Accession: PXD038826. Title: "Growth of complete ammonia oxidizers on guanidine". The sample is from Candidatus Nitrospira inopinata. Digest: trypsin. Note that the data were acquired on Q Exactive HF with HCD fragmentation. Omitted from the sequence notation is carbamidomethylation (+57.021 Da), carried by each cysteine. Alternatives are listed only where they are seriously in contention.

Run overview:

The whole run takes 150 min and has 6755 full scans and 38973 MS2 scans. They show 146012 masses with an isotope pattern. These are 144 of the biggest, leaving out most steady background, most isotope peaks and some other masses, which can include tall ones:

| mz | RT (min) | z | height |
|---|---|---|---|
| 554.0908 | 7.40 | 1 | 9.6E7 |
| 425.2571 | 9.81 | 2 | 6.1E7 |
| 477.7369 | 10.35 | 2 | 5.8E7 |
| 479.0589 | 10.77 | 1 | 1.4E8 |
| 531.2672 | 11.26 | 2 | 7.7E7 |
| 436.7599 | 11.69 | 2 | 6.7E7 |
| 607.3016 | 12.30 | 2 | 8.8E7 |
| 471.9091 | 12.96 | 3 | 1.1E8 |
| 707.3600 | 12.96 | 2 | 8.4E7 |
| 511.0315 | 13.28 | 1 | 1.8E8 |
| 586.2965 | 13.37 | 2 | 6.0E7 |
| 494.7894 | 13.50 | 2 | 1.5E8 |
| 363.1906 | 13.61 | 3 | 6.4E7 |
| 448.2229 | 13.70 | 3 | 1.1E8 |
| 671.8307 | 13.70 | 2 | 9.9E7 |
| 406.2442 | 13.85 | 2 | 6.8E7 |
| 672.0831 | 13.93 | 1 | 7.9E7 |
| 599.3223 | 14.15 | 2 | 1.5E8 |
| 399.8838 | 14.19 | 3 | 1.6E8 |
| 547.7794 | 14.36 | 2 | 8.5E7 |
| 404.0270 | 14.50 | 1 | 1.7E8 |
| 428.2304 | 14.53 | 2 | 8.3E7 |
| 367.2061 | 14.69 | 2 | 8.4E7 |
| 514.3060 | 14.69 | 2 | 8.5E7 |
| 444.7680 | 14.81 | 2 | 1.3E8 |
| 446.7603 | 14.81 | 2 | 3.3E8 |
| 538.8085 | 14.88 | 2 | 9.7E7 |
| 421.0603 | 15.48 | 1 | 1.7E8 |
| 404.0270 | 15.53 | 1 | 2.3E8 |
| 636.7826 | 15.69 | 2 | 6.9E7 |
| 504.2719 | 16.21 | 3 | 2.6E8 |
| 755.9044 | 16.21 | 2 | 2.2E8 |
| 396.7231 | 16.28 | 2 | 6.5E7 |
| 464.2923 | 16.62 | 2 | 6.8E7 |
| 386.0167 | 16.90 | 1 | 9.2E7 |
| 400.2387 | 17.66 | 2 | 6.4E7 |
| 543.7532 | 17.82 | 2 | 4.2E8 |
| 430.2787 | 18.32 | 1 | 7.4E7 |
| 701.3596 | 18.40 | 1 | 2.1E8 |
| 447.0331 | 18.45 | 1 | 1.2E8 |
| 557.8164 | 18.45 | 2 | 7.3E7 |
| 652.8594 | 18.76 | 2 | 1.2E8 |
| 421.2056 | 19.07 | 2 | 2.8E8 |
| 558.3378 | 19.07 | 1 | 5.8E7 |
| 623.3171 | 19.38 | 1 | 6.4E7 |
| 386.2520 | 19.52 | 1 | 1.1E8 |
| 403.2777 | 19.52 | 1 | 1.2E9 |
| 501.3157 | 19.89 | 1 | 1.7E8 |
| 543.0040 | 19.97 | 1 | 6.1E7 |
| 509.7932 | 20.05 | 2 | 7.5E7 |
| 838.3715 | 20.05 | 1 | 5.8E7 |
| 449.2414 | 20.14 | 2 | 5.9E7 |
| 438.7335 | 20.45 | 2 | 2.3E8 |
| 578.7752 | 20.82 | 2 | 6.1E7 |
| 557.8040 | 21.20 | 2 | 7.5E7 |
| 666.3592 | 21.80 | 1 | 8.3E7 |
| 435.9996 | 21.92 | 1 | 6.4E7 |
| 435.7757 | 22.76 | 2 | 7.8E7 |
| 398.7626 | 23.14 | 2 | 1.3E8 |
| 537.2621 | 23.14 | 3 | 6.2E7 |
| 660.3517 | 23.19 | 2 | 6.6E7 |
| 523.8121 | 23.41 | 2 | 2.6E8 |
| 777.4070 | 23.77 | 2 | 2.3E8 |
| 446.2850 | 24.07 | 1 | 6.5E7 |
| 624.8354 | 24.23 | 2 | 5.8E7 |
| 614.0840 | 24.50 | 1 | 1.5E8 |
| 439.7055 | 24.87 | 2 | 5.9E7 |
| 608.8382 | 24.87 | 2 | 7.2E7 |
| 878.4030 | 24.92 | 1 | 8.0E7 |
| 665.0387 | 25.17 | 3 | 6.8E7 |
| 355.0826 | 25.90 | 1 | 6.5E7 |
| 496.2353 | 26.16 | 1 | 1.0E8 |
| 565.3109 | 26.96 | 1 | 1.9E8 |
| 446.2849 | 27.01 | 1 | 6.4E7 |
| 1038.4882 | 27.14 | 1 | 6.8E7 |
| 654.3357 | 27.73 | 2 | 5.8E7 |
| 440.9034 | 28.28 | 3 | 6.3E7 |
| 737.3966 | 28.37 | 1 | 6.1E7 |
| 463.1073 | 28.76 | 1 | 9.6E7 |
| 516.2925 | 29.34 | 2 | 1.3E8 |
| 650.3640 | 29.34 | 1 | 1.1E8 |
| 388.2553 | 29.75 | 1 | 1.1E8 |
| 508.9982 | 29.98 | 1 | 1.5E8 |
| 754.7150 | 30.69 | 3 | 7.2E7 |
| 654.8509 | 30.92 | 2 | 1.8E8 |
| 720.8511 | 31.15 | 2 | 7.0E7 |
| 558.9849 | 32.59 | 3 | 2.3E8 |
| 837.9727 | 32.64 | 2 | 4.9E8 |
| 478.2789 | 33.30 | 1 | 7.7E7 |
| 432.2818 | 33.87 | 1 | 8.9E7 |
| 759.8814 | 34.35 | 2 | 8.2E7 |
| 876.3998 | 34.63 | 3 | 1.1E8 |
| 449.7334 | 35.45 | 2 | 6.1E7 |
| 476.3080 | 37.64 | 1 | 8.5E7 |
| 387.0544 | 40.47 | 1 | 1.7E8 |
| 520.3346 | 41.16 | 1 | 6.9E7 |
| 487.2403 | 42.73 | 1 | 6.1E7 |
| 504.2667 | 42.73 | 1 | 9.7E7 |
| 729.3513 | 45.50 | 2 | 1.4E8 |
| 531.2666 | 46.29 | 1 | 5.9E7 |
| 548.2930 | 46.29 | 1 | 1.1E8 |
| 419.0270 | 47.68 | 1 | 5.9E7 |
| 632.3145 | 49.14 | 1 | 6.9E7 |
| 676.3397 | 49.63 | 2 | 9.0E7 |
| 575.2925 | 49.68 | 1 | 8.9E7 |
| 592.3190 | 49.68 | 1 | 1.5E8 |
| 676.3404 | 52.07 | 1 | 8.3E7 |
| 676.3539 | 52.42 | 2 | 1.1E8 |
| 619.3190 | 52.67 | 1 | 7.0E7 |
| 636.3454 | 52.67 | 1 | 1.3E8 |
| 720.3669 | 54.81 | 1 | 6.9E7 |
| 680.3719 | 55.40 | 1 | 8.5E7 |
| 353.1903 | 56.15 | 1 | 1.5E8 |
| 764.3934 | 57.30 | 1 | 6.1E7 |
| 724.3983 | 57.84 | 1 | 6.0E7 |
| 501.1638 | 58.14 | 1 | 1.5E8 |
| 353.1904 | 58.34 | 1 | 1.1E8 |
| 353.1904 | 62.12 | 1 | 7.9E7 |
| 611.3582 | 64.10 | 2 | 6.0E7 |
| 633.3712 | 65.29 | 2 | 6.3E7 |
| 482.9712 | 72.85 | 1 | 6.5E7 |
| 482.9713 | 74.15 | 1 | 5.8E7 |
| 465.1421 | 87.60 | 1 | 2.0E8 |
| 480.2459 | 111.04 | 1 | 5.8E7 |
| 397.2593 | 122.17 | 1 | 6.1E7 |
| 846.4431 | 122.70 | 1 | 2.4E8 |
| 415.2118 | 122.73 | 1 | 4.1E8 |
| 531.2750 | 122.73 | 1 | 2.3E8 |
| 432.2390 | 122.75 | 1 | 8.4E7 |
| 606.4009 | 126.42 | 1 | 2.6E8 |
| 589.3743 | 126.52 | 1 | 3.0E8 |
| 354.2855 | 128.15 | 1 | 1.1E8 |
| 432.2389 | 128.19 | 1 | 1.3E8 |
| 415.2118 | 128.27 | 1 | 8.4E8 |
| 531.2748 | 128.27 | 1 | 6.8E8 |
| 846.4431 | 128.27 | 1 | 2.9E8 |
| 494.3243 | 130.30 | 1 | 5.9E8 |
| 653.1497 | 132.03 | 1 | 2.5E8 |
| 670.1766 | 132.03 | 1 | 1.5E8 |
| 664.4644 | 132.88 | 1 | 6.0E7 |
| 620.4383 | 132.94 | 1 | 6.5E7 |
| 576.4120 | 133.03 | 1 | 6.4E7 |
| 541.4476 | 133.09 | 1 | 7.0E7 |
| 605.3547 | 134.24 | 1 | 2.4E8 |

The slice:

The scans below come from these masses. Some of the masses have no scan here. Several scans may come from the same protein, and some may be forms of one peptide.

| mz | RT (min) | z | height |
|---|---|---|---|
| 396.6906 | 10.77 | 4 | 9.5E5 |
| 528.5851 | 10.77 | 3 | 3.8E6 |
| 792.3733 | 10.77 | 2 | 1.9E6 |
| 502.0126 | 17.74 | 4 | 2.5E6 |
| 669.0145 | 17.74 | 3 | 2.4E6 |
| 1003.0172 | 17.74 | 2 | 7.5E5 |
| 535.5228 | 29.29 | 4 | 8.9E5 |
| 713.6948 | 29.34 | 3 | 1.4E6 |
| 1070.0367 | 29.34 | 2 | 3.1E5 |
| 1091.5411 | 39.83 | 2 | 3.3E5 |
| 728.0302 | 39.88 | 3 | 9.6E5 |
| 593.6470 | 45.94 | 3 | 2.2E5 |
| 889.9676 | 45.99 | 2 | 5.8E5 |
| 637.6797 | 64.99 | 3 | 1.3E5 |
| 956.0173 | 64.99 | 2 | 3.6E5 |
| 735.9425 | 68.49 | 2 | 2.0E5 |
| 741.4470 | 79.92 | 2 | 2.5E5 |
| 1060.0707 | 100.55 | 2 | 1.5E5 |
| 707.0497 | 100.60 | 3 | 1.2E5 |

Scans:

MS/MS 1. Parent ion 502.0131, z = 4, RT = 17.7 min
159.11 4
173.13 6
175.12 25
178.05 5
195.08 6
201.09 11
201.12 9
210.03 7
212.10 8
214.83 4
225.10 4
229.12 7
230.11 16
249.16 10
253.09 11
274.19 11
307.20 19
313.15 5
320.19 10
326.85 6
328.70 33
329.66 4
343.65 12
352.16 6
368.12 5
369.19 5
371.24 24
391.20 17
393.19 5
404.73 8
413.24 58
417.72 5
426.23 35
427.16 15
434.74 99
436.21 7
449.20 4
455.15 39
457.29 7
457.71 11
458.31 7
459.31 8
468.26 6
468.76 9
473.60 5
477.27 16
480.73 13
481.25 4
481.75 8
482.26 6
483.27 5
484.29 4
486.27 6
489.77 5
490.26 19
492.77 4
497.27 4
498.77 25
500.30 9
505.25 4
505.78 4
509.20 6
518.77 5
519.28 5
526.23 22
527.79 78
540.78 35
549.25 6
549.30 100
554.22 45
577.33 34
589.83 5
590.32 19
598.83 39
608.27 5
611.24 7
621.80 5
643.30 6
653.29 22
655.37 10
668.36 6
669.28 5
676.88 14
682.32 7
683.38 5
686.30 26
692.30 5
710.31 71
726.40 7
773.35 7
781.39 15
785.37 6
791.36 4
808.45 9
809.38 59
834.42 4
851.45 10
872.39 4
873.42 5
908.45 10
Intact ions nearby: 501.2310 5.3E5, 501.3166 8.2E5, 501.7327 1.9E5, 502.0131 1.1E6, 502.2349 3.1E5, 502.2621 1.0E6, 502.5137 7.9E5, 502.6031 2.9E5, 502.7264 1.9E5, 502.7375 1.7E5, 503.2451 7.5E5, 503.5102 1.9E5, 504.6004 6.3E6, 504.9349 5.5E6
Annotated peaks: 175.12 = y1, 500.30 = y4, 328.70 = y5(2+), 434.74 = y7(2+), 498.77 = y8(2+), 549.30 = y9(2+), 598.83 = y10(2+), 676.88 = y12(2+), 455.15 = b4, 554.22 = b5, 653.29 = b6, 710.31 = b7, 809.38 = b8, 908.45 = b9, 505.25 = b10(2+), 483.27 = y4-17, 320.19 = y5-17(2+), 851.45 = y7-17, 426.23 = y7-17(2+), 489.77 = y8-18(2+), 490.26 = y8-17(2+), 540.78 = y9-17(2+), 589.83 = y10-18(2+), 590.32 = y10-17(2+), 668.36 = y12-17(2+), 692.30 = b7-18, 791.36 = b8-18, 427.16 = a4, 526.23 = a5, 682.32 = a7, 781.39 = a8, 173.13 = VT-28 internal, 201.12 = VT internal, 212.10 = TQ-18 internal, 225.10 = DH-28 internal, 230.11 = TQ internal, 253.09 = DH internal, 352.16 = DHV internal, 368.12 = DDH internal, 369.19 = PDR internal
Putative IDs:
1) SDDHVVGVVTQPDRPK[+43.0058]GR, probable, 85%
2) anything else, outside chance, 15%

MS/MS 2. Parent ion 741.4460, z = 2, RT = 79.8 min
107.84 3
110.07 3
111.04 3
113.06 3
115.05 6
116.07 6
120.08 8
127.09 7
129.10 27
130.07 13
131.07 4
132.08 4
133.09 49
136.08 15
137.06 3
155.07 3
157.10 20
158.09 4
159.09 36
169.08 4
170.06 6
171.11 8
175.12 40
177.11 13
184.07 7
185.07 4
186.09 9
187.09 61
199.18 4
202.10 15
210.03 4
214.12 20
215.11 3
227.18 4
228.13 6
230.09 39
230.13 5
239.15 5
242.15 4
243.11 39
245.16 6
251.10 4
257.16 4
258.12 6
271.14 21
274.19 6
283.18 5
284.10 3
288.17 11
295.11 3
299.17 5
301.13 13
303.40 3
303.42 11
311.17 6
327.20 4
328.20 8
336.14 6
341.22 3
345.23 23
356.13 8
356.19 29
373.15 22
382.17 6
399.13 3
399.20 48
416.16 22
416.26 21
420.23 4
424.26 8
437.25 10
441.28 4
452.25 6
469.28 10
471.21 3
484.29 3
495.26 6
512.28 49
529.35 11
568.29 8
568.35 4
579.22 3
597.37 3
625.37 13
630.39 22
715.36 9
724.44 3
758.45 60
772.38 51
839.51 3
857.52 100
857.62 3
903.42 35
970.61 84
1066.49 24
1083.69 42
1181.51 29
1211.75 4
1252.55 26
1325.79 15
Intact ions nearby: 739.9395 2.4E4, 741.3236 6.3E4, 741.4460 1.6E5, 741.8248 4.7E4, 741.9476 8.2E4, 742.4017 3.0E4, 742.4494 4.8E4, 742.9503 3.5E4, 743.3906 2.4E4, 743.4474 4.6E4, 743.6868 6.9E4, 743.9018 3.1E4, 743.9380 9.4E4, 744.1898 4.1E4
Annotated peaks: 175.12 = y1, 345.23 = y3, 416.26 = y4, 529.35 = y5, 630.39 = y6, 758.45 = y7, 857.52 = y8, 970.61 = y9, 1083.69 = y10, 1211.75 = y11, 1325.79 = y13, 157.10 = b1, 214.12 = b2, 271.14 = b3, 399.20 = b4, 512.28 = b5, 625.37 = b6, 724.44 = b7, 158.09 = y1-17, 328.20 = y3-17, 839.51 = y8-18, 597.37 = y11-18(2+), 382.17 = b4-17, 495.26 = b5-17, 129.10 = a1, 484.29 = a5, 115.05 = GG internal, 171.11 = GL internal, 186.09 = GQ internal, 199.18 = LL-28 internal, 227.18 = LL internal, 228.13 = VQ internal, 242.15 = QL internal, 243.11 = GGQ internal, 299.17 = GQL internal, 341.22 = LVQ internal, 356.19 = GGQL internal
Putative IDs:
1) [+43.0058]-LGGQLLVQTIAGLR, probable, 90%

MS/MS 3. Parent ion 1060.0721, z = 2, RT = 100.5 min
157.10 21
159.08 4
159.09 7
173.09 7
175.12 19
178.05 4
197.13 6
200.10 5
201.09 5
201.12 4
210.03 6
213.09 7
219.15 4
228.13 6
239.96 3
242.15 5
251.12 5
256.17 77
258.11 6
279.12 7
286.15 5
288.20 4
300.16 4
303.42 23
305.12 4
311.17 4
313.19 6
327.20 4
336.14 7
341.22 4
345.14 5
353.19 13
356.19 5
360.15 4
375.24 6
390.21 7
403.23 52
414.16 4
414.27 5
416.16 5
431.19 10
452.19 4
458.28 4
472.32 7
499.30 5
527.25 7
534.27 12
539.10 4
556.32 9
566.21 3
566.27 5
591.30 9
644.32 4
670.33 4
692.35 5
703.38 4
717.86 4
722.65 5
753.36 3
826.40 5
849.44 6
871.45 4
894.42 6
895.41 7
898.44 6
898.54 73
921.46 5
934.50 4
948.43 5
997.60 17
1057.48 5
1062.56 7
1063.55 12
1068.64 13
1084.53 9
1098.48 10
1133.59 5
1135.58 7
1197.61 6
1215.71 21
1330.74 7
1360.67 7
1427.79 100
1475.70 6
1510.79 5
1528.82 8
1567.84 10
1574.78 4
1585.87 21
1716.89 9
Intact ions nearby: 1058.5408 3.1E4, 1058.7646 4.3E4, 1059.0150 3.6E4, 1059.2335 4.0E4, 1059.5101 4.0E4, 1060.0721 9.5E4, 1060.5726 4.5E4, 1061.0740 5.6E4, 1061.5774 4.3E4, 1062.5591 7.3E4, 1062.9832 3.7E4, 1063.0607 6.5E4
Annotated peaks: 175.12 = y1, 288.20 = y2, 472.32 = y4, 898.54 = y8, 997.60 = y9, 1068.64 = y10, 1215.71 = y11, 1330.74 = y12, 1427.79 = y13, 1585.87 = y15, 1716.89 = y16, 157.10 = b1, 256.17 = b2, 403.23 = b3, 534.27 = b4, 591.30 = b5, 692.35 = b6, 1567.84 = y15-18, 375.24 = a3, 159.08 = GT internal, 173.09 = EA-28 internal, 197.13 = VP internal, 201.09 = EA internal, 201.12 = SL internal, 213.09 = PD internal, 251.12 = FM-28 internal, 279.12 = FM internal, 336.14 = FMG internal, 360.15 = PDF internal, 431.19 = PDFA internal
Putative IDs:
1) [+43.0058]-IVFMGTPDFAVPSLEALLR, probable, 90%

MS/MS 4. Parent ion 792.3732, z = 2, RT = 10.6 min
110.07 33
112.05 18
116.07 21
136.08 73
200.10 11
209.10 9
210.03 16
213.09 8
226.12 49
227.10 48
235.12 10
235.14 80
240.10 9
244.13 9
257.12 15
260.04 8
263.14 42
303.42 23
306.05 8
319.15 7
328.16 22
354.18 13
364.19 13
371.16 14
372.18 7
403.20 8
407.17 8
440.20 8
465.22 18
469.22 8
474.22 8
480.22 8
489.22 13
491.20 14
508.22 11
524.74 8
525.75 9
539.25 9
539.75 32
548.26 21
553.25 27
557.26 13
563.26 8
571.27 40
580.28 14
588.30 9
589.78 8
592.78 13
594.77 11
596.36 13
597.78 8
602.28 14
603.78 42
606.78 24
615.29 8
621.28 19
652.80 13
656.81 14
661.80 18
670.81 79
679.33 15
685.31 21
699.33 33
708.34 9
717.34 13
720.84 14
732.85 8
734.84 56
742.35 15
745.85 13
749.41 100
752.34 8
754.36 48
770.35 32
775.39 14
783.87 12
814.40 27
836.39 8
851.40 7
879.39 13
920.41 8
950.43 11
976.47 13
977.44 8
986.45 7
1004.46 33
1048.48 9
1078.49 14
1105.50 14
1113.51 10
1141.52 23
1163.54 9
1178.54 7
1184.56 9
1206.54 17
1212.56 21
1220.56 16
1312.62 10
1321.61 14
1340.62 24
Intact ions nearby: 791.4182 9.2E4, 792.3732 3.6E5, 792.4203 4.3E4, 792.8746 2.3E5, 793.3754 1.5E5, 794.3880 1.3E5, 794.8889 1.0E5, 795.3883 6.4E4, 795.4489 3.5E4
Annotated peaks: 116.07 = y1, 244.13 = y2, 580.28 = y5, 717.34 = y6, 814.40 = y7, 1163.54 = y10, 1220.56 = y11, 1321.61 = y12, 263.14 = b2, 364.19 = b3, 770.35 = b7, 1004.46 = b9, 1141.52 = b10, 571.27 = b10(2+), 1212.56 = b11, 606.78 = b11(2+), 1340.62 = b12, 670.81 = b12(2+), 734.84 = b13(2+), 226.12 = y2-18, 227.10 = y2-17, 354.18 = y3-18, 563.26 = y5-17, 1048.48 = y9-18, 524.74 = y9-18(2+), 602.28 = y11-17(2+), 652.80 = y12-17(2+), 403.20 = b4-18, 752.34 = b7-18, 986.45 = b9-18, 597.78 = b11-18(2+), 661.80 = b12-18(2+), 235.14 = a2, 742.35 = a7, 976.47 = a9, 1184.56 = a11, 1312.62 = a12, 783.87 = parent-17(2+), 200.10 = AQ internal, 209.10 = HA internal, 213.09 = PD internal, 235.12 = HP internal, 257.12 = QQ internal, 328.16 = AQQ internal, 371.16 = TGPD internal, 372.18 = HPH internal, 407.17 = GPDH internal, 465.22 = HAQQ internal, 474.22 = HHAQ internal, 699.33 = PHHAQQ internal, 110.07 = H immonium, 136.08 = Y immonium
Putative IDs:
1) VYTGPDHPHHAQQP, secure, 99%

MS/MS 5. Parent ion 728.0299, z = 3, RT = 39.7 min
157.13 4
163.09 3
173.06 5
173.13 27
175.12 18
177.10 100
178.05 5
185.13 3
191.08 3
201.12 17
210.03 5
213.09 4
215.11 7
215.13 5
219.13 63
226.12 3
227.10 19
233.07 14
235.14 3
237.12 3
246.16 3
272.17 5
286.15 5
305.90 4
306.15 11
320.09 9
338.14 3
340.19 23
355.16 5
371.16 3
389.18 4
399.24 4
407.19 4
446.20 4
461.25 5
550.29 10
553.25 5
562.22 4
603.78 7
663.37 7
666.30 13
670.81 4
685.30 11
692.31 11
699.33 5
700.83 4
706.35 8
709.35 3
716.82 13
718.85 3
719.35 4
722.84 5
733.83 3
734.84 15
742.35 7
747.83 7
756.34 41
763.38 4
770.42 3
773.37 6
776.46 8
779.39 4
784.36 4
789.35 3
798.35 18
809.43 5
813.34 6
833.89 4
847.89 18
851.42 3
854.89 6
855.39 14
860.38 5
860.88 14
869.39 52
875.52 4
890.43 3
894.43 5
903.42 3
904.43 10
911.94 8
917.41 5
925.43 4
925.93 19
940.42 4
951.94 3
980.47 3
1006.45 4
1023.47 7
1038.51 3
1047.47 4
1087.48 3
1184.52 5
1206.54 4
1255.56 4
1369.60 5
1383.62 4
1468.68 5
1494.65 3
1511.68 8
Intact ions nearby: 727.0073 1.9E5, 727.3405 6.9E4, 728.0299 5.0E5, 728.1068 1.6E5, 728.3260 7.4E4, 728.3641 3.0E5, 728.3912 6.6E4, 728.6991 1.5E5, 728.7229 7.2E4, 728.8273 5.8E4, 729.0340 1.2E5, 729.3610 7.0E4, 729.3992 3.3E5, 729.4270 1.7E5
Annotated peaks: 219.13 = y2, 306.15 = b2, 407.19 = b3, 1047.47 = b9, 1184.52 = b10, 1255.56 = b11, 1383.62 = b12, 692.31 = b12(2+), 1511.68 = b13, 756.34 = b13(2+), 869.39 = b15(2+), 925.93 = b16(2+), 201.12 = y2-18, 851.42 = y15-17(2+), 389.18 = b3-18, 446.20 = b4-18, 1494.65 = b13-17, 747.83 = b13-17(2+), 860.38 = b15-18(2+), 860.88 = b15-17(2+), 917.41 = b16-17(2+), 340.19 = PEL internal, 355.16 = QPE internal, 371.16 = TGPD internal, 699.33 = PHHAQQ internal
Putative IDs:
1) [+43.0058]-VYTGPDHPHHAQQPELISL, probable, 90%

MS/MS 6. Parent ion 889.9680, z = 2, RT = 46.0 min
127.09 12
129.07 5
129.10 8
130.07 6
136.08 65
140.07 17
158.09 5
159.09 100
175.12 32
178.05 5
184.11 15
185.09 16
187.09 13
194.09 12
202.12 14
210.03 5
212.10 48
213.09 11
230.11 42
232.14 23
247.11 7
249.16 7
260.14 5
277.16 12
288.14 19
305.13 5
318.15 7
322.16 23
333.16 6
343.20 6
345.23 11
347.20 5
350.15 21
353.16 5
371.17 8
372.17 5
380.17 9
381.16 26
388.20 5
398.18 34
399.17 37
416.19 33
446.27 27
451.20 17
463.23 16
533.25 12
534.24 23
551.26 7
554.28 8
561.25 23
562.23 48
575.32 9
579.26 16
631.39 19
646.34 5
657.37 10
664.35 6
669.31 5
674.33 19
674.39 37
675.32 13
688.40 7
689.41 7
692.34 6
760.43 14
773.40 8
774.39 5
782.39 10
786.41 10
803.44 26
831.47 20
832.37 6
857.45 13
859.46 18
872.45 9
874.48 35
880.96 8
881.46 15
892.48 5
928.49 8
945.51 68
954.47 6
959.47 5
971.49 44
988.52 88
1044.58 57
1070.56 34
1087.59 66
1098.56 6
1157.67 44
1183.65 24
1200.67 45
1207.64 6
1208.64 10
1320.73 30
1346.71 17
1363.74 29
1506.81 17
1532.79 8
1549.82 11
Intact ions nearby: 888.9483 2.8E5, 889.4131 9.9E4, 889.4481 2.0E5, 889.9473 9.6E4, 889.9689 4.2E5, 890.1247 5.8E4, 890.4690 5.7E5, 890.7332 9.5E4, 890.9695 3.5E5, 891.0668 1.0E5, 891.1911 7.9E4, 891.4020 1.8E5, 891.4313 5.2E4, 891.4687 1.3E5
Annotated peaks: 175.12 = y1, 232.14 = y2, 345.23 = y3, 446.27 = y4, 674.39 = y6, 803.44 = y7, 874.48 = y8, 988.52 = y9, 1087.59 = y10, 1200.67 = y11, 1363.74 = y12, 1549.82 = y13, 230.11 = b2, 416.19 = b3, 579.26 = b4, 692.34 = b5, 774.39 = b13(2+), 158.09 = y1-17, 657.37 = y6-17, 786.41 = y7-17, 857.45 = y8-17, 971.49 = y9-17, 1070.56 = y10-17, 1183.65 = y11-17, 1346.71 = y12-17, 1532.79 = y13-17, 212.10 = b2-18, 213.09 = b2-17, 398.18 = b3-18, 399.17 = b3-17, 561.25 = b4-18, 562.23 = b4-17, 674.33 = b5-18, 675.32 = b5-17, 773.40 = b6-18, 959.47 = b8-17, 202.12 = a2, 388.20 = a3, 551.26 = a4, 664.35 = a5, 880.96 = parent-18(2+), 249.16 = YL-28 internal, 260.14 = TW-28 internal, 277.16 = YL internal, 288.14 = TW internal, 322.16 = WY-28 internal, 350.15 = WY internal, 451.20 = TWY internal, 463.23 = WYL internal, 136.08 = Y immonium, 159.09 = W immonium, 881.46 = parent-18(2+) M+1
Putative IDs:
1) QTWYLVNAEGK[+43.0058]TLGR, probable, 90%

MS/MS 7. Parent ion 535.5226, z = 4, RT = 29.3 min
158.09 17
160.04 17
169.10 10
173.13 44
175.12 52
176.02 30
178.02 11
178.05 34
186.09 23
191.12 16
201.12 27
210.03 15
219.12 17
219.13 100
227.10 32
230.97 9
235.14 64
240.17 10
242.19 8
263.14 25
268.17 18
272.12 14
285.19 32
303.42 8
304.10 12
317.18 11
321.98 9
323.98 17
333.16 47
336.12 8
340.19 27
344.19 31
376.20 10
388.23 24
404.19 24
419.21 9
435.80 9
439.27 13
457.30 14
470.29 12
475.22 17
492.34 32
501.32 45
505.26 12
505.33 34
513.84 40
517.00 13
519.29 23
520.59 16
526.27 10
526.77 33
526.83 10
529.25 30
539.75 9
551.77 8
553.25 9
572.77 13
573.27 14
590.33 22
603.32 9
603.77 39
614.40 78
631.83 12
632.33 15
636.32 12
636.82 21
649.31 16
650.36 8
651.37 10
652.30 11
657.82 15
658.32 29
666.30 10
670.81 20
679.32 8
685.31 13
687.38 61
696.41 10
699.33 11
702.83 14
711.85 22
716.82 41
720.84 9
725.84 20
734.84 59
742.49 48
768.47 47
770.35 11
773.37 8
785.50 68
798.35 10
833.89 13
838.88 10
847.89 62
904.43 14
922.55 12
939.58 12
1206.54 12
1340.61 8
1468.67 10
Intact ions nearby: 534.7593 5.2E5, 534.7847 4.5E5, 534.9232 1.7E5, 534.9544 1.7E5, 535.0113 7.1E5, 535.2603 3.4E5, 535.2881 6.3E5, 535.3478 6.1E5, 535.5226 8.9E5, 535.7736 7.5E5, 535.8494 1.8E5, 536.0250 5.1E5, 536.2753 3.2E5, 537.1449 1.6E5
Relative to scan 5, the neutral mass is about 43.01 Da lighter. Shared peaks include that scan's y2. Shifted by that mass, divided by the ion's charge: that scan's b2 to 263.14, b12 to 1340.61, b12(2+) to 670.81, b13 to 1468.67, b13(2+) to 734.84.
Annotated peaks: 219.13 = y2, 263.14 = b2, 770.35 = b7, 1340.61 = b12, 670.81 = b12(2+), 1468.67 = b13, 734.84 = b13(2+), 847.89 = b15(2+), 904.43 = b16(2+), 201.12 = y2-18, 725.84 = b13-18(2+), 838.88 = b15-18(2+), 235.14 = a2
Putative IDs:
1) VYTGPDHPHHAQQPELISL, probable, 90%

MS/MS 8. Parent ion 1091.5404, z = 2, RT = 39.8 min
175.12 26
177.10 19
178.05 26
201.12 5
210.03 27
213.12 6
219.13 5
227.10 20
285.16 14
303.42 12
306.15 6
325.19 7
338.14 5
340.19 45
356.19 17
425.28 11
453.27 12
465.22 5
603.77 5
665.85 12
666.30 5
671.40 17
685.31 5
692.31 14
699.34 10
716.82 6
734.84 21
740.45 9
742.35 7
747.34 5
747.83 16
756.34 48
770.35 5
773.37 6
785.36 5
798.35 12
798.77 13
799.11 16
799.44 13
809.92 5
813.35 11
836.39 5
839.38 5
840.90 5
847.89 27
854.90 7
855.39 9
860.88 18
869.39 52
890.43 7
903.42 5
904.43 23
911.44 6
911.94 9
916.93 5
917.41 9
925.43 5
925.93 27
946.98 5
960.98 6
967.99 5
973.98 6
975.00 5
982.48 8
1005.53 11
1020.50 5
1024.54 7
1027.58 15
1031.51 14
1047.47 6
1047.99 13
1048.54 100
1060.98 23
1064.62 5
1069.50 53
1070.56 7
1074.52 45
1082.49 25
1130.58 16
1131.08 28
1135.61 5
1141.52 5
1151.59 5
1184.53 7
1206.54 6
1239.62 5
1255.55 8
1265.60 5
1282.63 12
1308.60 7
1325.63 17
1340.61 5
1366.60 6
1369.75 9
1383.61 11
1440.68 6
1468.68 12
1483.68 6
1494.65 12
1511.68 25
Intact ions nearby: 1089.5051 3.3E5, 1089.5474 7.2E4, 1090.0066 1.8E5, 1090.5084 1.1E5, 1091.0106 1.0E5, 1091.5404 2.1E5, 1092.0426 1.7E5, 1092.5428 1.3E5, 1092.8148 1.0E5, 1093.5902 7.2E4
Same neutral mass as scan 5, at another charge and at about the same time. The peaks in common include that scan's b11, b12, b12(2+), b13, b13(2+), b15(2+), b16(2+) and y2.
Annotated peaks: 219.13 = y2, 671.40 = y6, 1135.61 = y10, 1020.50 = y18(2+), 306.15 = b2, 813.35 = b7, 1047.47 = b9, 1184.53 = b10, 1255.55 = b11, 1383.61 = b12, 692.31 = b12(2+), 1511.68 = b13, 756.34 = b13(2+), 869.39 = b15(2+), 925.93 = b16(2+), 982.48 = b17(2+), 201.12 = y2-18, 1366.60 = b12-17, 1494.65 = b13-17, 747.34 = b13-18(2+), 747.83 = b13-17(2+), 860.88 = b15-17(2+), 916.93 = b16-18(2+), 917.41 = b16-17(2+), 785.36 = a7, 1483.68 = a13, 340.19 = PEL internal, 453.27 = PELI internal, 465.22 = HAQQ internal, 699.34 = PHHAQQ internal
Putative IDs:
1) [+43.0058]-VYTGPDHPHHAQQPELISL, probable, 85%
2) anything else, outside chance, 15%

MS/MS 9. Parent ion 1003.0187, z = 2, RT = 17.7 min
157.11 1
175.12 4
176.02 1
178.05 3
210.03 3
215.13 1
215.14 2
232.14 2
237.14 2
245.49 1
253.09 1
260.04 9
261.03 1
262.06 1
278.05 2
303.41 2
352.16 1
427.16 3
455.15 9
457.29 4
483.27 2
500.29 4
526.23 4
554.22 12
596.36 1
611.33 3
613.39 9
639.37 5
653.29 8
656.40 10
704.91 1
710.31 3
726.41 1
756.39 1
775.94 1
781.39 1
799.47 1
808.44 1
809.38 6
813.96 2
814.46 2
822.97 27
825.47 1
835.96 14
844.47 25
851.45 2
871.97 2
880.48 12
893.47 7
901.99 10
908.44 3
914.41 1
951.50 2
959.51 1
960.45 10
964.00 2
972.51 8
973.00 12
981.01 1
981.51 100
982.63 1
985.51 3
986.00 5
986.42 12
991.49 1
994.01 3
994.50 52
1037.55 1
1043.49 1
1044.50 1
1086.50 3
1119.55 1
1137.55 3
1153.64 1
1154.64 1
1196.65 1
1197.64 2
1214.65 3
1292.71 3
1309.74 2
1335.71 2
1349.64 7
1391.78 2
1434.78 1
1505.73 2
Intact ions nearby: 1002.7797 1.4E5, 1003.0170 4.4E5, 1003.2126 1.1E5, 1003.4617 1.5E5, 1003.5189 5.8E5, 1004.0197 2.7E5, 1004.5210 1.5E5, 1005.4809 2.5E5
Same neutral mass as scan 1, at another charge and at about the same time. The peaks in common include scan 1's b4, b5, b6, b7, b8, b9, y1 and y4.
Annotated peaks: 175.12 = y1, 232.14 = y2, 500.29 = y4, 656.40 = y5, 1196.65 = y10, 726.41 = y13(2+), 775.94 = y14(2+), 844.47 = y15(2+), 901.99 = y16(2+), 959.51 = y17(2+), 455.15 = b4, 554.22 = b5, 653.29 = b6, 710.31 = b7, 809.38 = b8, 908.44 = b9, 1137.55 = b11, 1349.64 = b13, 1505.73 = b14, 157.11 = y1-18, 483.27 = y4-17, 639.37 = y5-17, 851.45 = y7-17, 1335.71 = y12-17, 1434.78 = y13-17, 835.96 = y15-17(2+), 893.47 = y16-17(2+), 991.49 = b10-18, 1119.55 = b11-18, 427.16 = a4, 526.23 = a5, 781.39 = a8, 994.01 = parent-18(2+), 994.50 = parent-17(2+), 237.14 = HV internal, 253.09 = DH internal, 352.16 = DHV internal
Putative IDs:
1) SDDHVVGVVTQPDRPK[+43.0058]GR, probable, 90%

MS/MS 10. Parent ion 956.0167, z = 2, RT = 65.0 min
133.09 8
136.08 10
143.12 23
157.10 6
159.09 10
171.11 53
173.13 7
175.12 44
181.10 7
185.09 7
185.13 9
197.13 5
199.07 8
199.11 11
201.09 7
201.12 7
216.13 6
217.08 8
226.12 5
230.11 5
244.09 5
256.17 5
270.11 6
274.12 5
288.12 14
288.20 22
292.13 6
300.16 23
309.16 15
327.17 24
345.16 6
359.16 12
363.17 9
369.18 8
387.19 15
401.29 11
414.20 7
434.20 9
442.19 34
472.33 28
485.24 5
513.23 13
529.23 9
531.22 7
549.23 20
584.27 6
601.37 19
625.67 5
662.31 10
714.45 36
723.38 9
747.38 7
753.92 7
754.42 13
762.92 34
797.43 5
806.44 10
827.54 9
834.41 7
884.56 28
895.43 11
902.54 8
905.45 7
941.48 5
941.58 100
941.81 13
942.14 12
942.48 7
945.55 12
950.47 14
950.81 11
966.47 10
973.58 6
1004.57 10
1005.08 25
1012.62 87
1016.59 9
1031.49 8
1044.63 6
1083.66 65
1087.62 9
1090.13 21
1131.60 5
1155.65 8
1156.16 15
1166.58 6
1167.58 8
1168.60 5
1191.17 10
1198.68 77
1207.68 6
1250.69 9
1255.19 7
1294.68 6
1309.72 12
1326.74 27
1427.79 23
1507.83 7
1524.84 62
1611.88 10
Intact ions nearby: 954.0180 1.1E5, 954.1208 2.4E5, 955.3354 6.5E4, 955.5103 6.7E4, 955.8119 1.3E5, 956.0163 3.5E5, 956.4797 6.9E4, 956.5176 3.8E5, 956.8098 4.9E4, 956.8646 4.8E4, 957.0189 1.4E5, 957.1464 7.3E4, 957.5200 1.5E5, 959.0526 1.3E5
Annotated peaks: 175.12 = y1, 288.20 = y2, 401.29 = y3, 472.33 = y4, 601.37 = y5, 714.45 = y6, 827.54 = y7, 884.56 = y8, 941.58 = y9, 1012.62 = y10, 1083.66 = y11, 1198.68 = y12, 1326.74 = y13, 1427.79 = y14, 1524.84 = y15, 762.92 = y15(2+), 1611.88 = y16, 806.44 = y16(2+), 171.11 = b2, 300.16 = b3, 387.19 = b4, 1309.72 = y13-17, 753.92 = y15-18(2+), 754.42 = y15-17(2+), 797.43 = y16-18(2+), 369.18 = b4-18, 143.12 = a2, 157.10 = SP-28 internal, 181.10 = PT-18 internal, 185.09 = SP internal, 185.13 = AI internal, 199.07 = ES-18 internal, 199.11 = PT internal, 201.09 = AE internal, 217.08 = ES internal, 230.11 = TQ internal, 244.09 = QD internal, 270.11 = AES-18 internal, 288.12 = AES internal, 309.16 = PTQ-18 internal, 327.17 = PTQ internal, 414.20 = SPTQ internal, 442.19 = PTQD internal, 513.23 = PTQDA internal, 584.27 = PTQDAA internal
Putative IDs:
1) VAESPTQDAAGGILEAILR, secure, 99%

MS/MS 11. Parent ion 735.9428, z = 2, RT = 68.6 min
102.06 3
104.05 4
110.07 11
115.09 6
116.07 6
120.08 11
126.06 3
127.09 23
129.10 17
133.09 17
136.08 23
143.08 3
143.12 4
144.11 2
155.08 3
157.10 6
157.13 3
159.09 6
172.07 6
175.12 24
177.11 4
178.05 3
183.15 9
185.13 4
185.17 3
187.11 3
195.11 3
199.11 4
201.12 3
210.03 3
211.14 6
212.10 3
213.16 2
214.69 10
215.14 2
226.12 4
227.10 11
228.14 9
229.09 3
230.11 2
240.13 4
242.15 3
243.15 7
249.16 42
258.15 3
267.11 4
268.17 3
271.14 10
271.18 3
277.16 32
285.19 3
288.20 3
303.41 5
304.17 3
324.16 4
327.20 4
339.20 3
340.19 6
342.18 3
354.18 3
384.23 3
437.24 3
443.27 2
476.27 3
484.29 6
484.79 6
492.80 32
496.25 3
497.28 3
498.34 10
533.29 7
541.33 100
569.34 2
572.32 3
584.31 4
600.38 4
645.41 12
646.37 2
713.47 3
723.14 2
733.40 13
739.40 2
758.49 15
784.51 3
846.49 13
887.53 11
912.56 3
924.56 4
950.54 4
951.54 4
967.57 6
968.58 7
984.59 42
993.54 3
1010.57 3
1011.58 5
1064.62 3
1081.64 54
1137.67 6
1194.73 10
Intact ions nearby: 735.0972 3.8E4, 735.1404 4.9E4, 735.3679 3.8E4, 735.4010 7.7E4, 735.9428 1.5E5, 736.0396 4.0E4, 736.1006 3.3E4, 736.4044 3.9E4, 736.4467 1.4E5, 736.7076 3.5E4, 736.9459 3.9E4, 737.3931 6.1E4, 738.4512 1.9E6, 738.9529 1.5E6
Annotated peaks: 175.12 = y1, 288.20 = y2, 498.34 = y4, 645.41 = y5, 758.49 = y6, 887.53 = y7, 984.59 = y8, 492.80 = y8(2+), 1081.64 = y9, 541.33 = y9(2+), 1194.73 = y10, 277.16 = b2, 271.18 = y2-17, 484.29 = y8-17(2+), 1064.62 = y9-17, 249.16 = a2, 183.15 = LP-28 internal, 195.11 = PP internal, 199.11 = PE-28 internal, 211.14 = LP internal, 227.10 = PE internal, 324.16 = PPE internal, 340.19 = PEI internal, 437.24 = LPPE internal, 584.31 = PPEIF internal, 102.06 = E immonium, 120.08 = F immonium, 136.08 = Y immonium, 484.79 = y8-17(2+) M+1
Putative IDs:
1) YILPPEIFPILR, secure, 99%

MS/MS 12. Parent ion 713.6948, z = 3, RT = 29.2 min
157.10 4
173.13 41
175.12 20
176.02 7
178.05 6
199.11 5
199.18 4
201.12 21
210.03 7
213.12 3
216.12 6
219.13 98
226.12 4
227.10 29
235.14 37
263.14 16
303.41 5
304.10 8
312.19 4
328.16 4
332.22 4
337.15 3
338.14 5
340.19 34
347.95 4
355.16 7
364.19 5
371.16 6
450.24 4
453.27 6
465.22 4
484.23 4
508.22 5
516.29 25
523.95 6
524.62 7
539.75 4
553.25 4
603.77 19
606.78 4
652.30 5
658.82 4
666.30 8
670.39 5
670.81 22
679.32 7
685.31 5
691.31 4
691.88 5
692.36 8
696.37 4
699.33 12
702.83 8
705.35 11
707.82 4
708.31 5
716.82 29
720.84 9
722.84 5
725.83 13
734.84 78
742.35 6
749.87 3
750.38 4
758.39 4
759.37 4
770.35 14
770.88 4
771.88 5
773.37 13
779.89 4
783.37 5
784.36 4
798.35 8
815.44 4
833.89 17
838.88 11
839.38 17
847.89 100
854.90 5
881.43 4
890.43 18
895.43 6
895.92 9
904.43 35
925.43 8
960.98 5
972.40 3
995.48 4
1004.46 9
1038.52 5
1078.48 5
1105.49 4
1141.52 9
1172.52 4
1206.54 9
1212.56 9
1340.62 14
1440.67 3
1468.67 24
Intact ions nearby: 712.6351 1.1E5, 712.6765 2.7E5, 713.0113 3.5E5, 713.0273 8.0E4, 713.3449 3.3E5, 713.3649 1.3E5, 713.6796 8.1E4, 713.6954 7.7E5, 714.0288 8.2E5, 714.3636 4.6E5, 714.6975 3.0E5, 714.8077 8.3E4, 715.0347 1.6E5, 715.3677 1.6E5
The same neutral mass as scan 7, in a different charge state and at about the same time. The peaks in common include scan 7's b7, b12, b12(2+), b13, b13(2+), b15(2+), b16(2+) and y2.
Annotated peaks: 219.13 = y2, 332.22 = y3, 263.14 = b2, 364.19 = b3, 770.35 = b7, 1004.46 = b9, 1141.52 = b10, 1212.56 = b11, 606.78 = b11(2+), 1340.62 = b12, 670.81 = b12(2+), 1468.67 = b13, 734.84 = b13(2+), 783.37 = b14(2+), 847.89 = b15(2+), 904.43 = b16(2+), 960.98 = b17(2+), 201.12 = y2-18, 725.83 = b13-18(2+), 838.88 = b15-18(2+), 839.38 = b15-17(2+), 895.43 = b16-18(2+), 895.92 = b16-17(2+), 995.48 = b18-18(2+), 235.14 = a2, 742.35 = a7, 1440.67 = a13, 199.11 = PE-28 internal, 226.12 = QP internal, 227.10 = PE internal, 328.16 = AQQ internal, 337.15 = QPE-18 internal, 340.19 = PEL internal, 355.16 = QPE internal, 371.16 = TGPD internal, 453.27 = PELI internal, 465.22 = HAQQ internal, 699.33 = PHHAQQ internal
Putative IDs:
1) VYTGPDHPHHAQQPELISL, secure, 99%

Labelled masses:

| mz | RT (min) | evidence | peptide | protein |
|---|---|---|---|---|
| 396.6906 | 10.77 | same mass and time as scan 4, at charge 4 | VYTGPDHPHHAQQP | rplM |
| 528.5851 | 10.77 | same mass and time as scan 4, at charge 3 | VYTGPDHPHHAQQP | rplM |
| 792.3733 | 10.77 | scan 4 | VYTGPDHPHHAQQP | rplM |
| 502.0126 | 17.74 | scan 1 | SDDHVVGVVTQPDRPK[+43.0058]GR | fmt |
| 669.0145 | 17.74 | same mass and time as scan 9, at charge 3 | SDDHVVGVVTQPDRPK[+43.0058]GR | fmt |
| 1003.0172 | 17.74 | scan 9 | SDDHVVGVVTQPDRPK[+43.0058]GR | fmt |
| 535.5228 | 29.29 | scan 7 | VYTGPDHPHHAQQPELISL | rplM |
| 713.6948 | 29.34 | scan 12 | VYTGPDHPHHAQQPELISL | rplM |
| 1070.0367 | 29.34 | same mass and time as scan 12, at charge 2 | VYTGPDHPHHAQQPELISL | rplM |
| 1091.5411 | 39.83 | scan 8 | [+43.0058]-VYTGPDHPHHAQQPELISL | rplM |
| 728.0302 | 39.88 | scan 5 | [+43.0058]-VYTGPDHPHHAQQPELISL | rplM |
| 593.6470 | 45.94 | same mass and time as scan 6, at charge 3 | QTWYLVNAEGK[+43.0058]TLGR | rplM |
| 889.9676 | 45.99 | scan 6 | QTWYLVNAEGK[+43.0058]TLGR | rplM |
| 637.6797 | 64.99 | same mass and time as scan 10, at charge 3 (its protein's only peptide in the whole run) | VAESPTQDAAGGILEAILR | hisI (rests on one peptide) |
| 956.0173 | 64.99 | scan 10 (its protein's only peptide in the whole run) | VAESPTQDAAGGILEAILR | hisI (rests on one peptide) |
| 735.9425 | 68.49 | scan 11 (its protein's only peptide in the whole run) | YILPPEIFPILR | yngB (rests on one peptide) |
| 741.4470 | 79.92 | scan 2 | [+43.0058]-LGGQLLVQTIAGLR | fmt |
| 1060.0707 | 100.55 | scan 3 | [+43.0058]-IVFMGTPDFAVPSLEALLR | fmt |
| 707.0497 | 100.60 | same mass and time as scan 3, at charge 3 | [+43.0058]-IVFMGTPDFAVPSLEALLR | fmt |

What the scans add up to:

- Scans 1, 2, 3 and 9: 3 peptides of Methionyl-tRNA formyltransferase (fmt, A0A0S4KV64, Candidatus Nitrospira). These scans cover residues 3-39 and 171-184 of its 312 residues.
- Scans 4, 5, 6, 7, 8 and 12: 3 peptides of Large ribosomal subunit protein uL13 (rplM, A0A0S4KSJ0, Candidatus Nitrospira). These scans cover residues 12-26 and 123-141 of its 141 residues.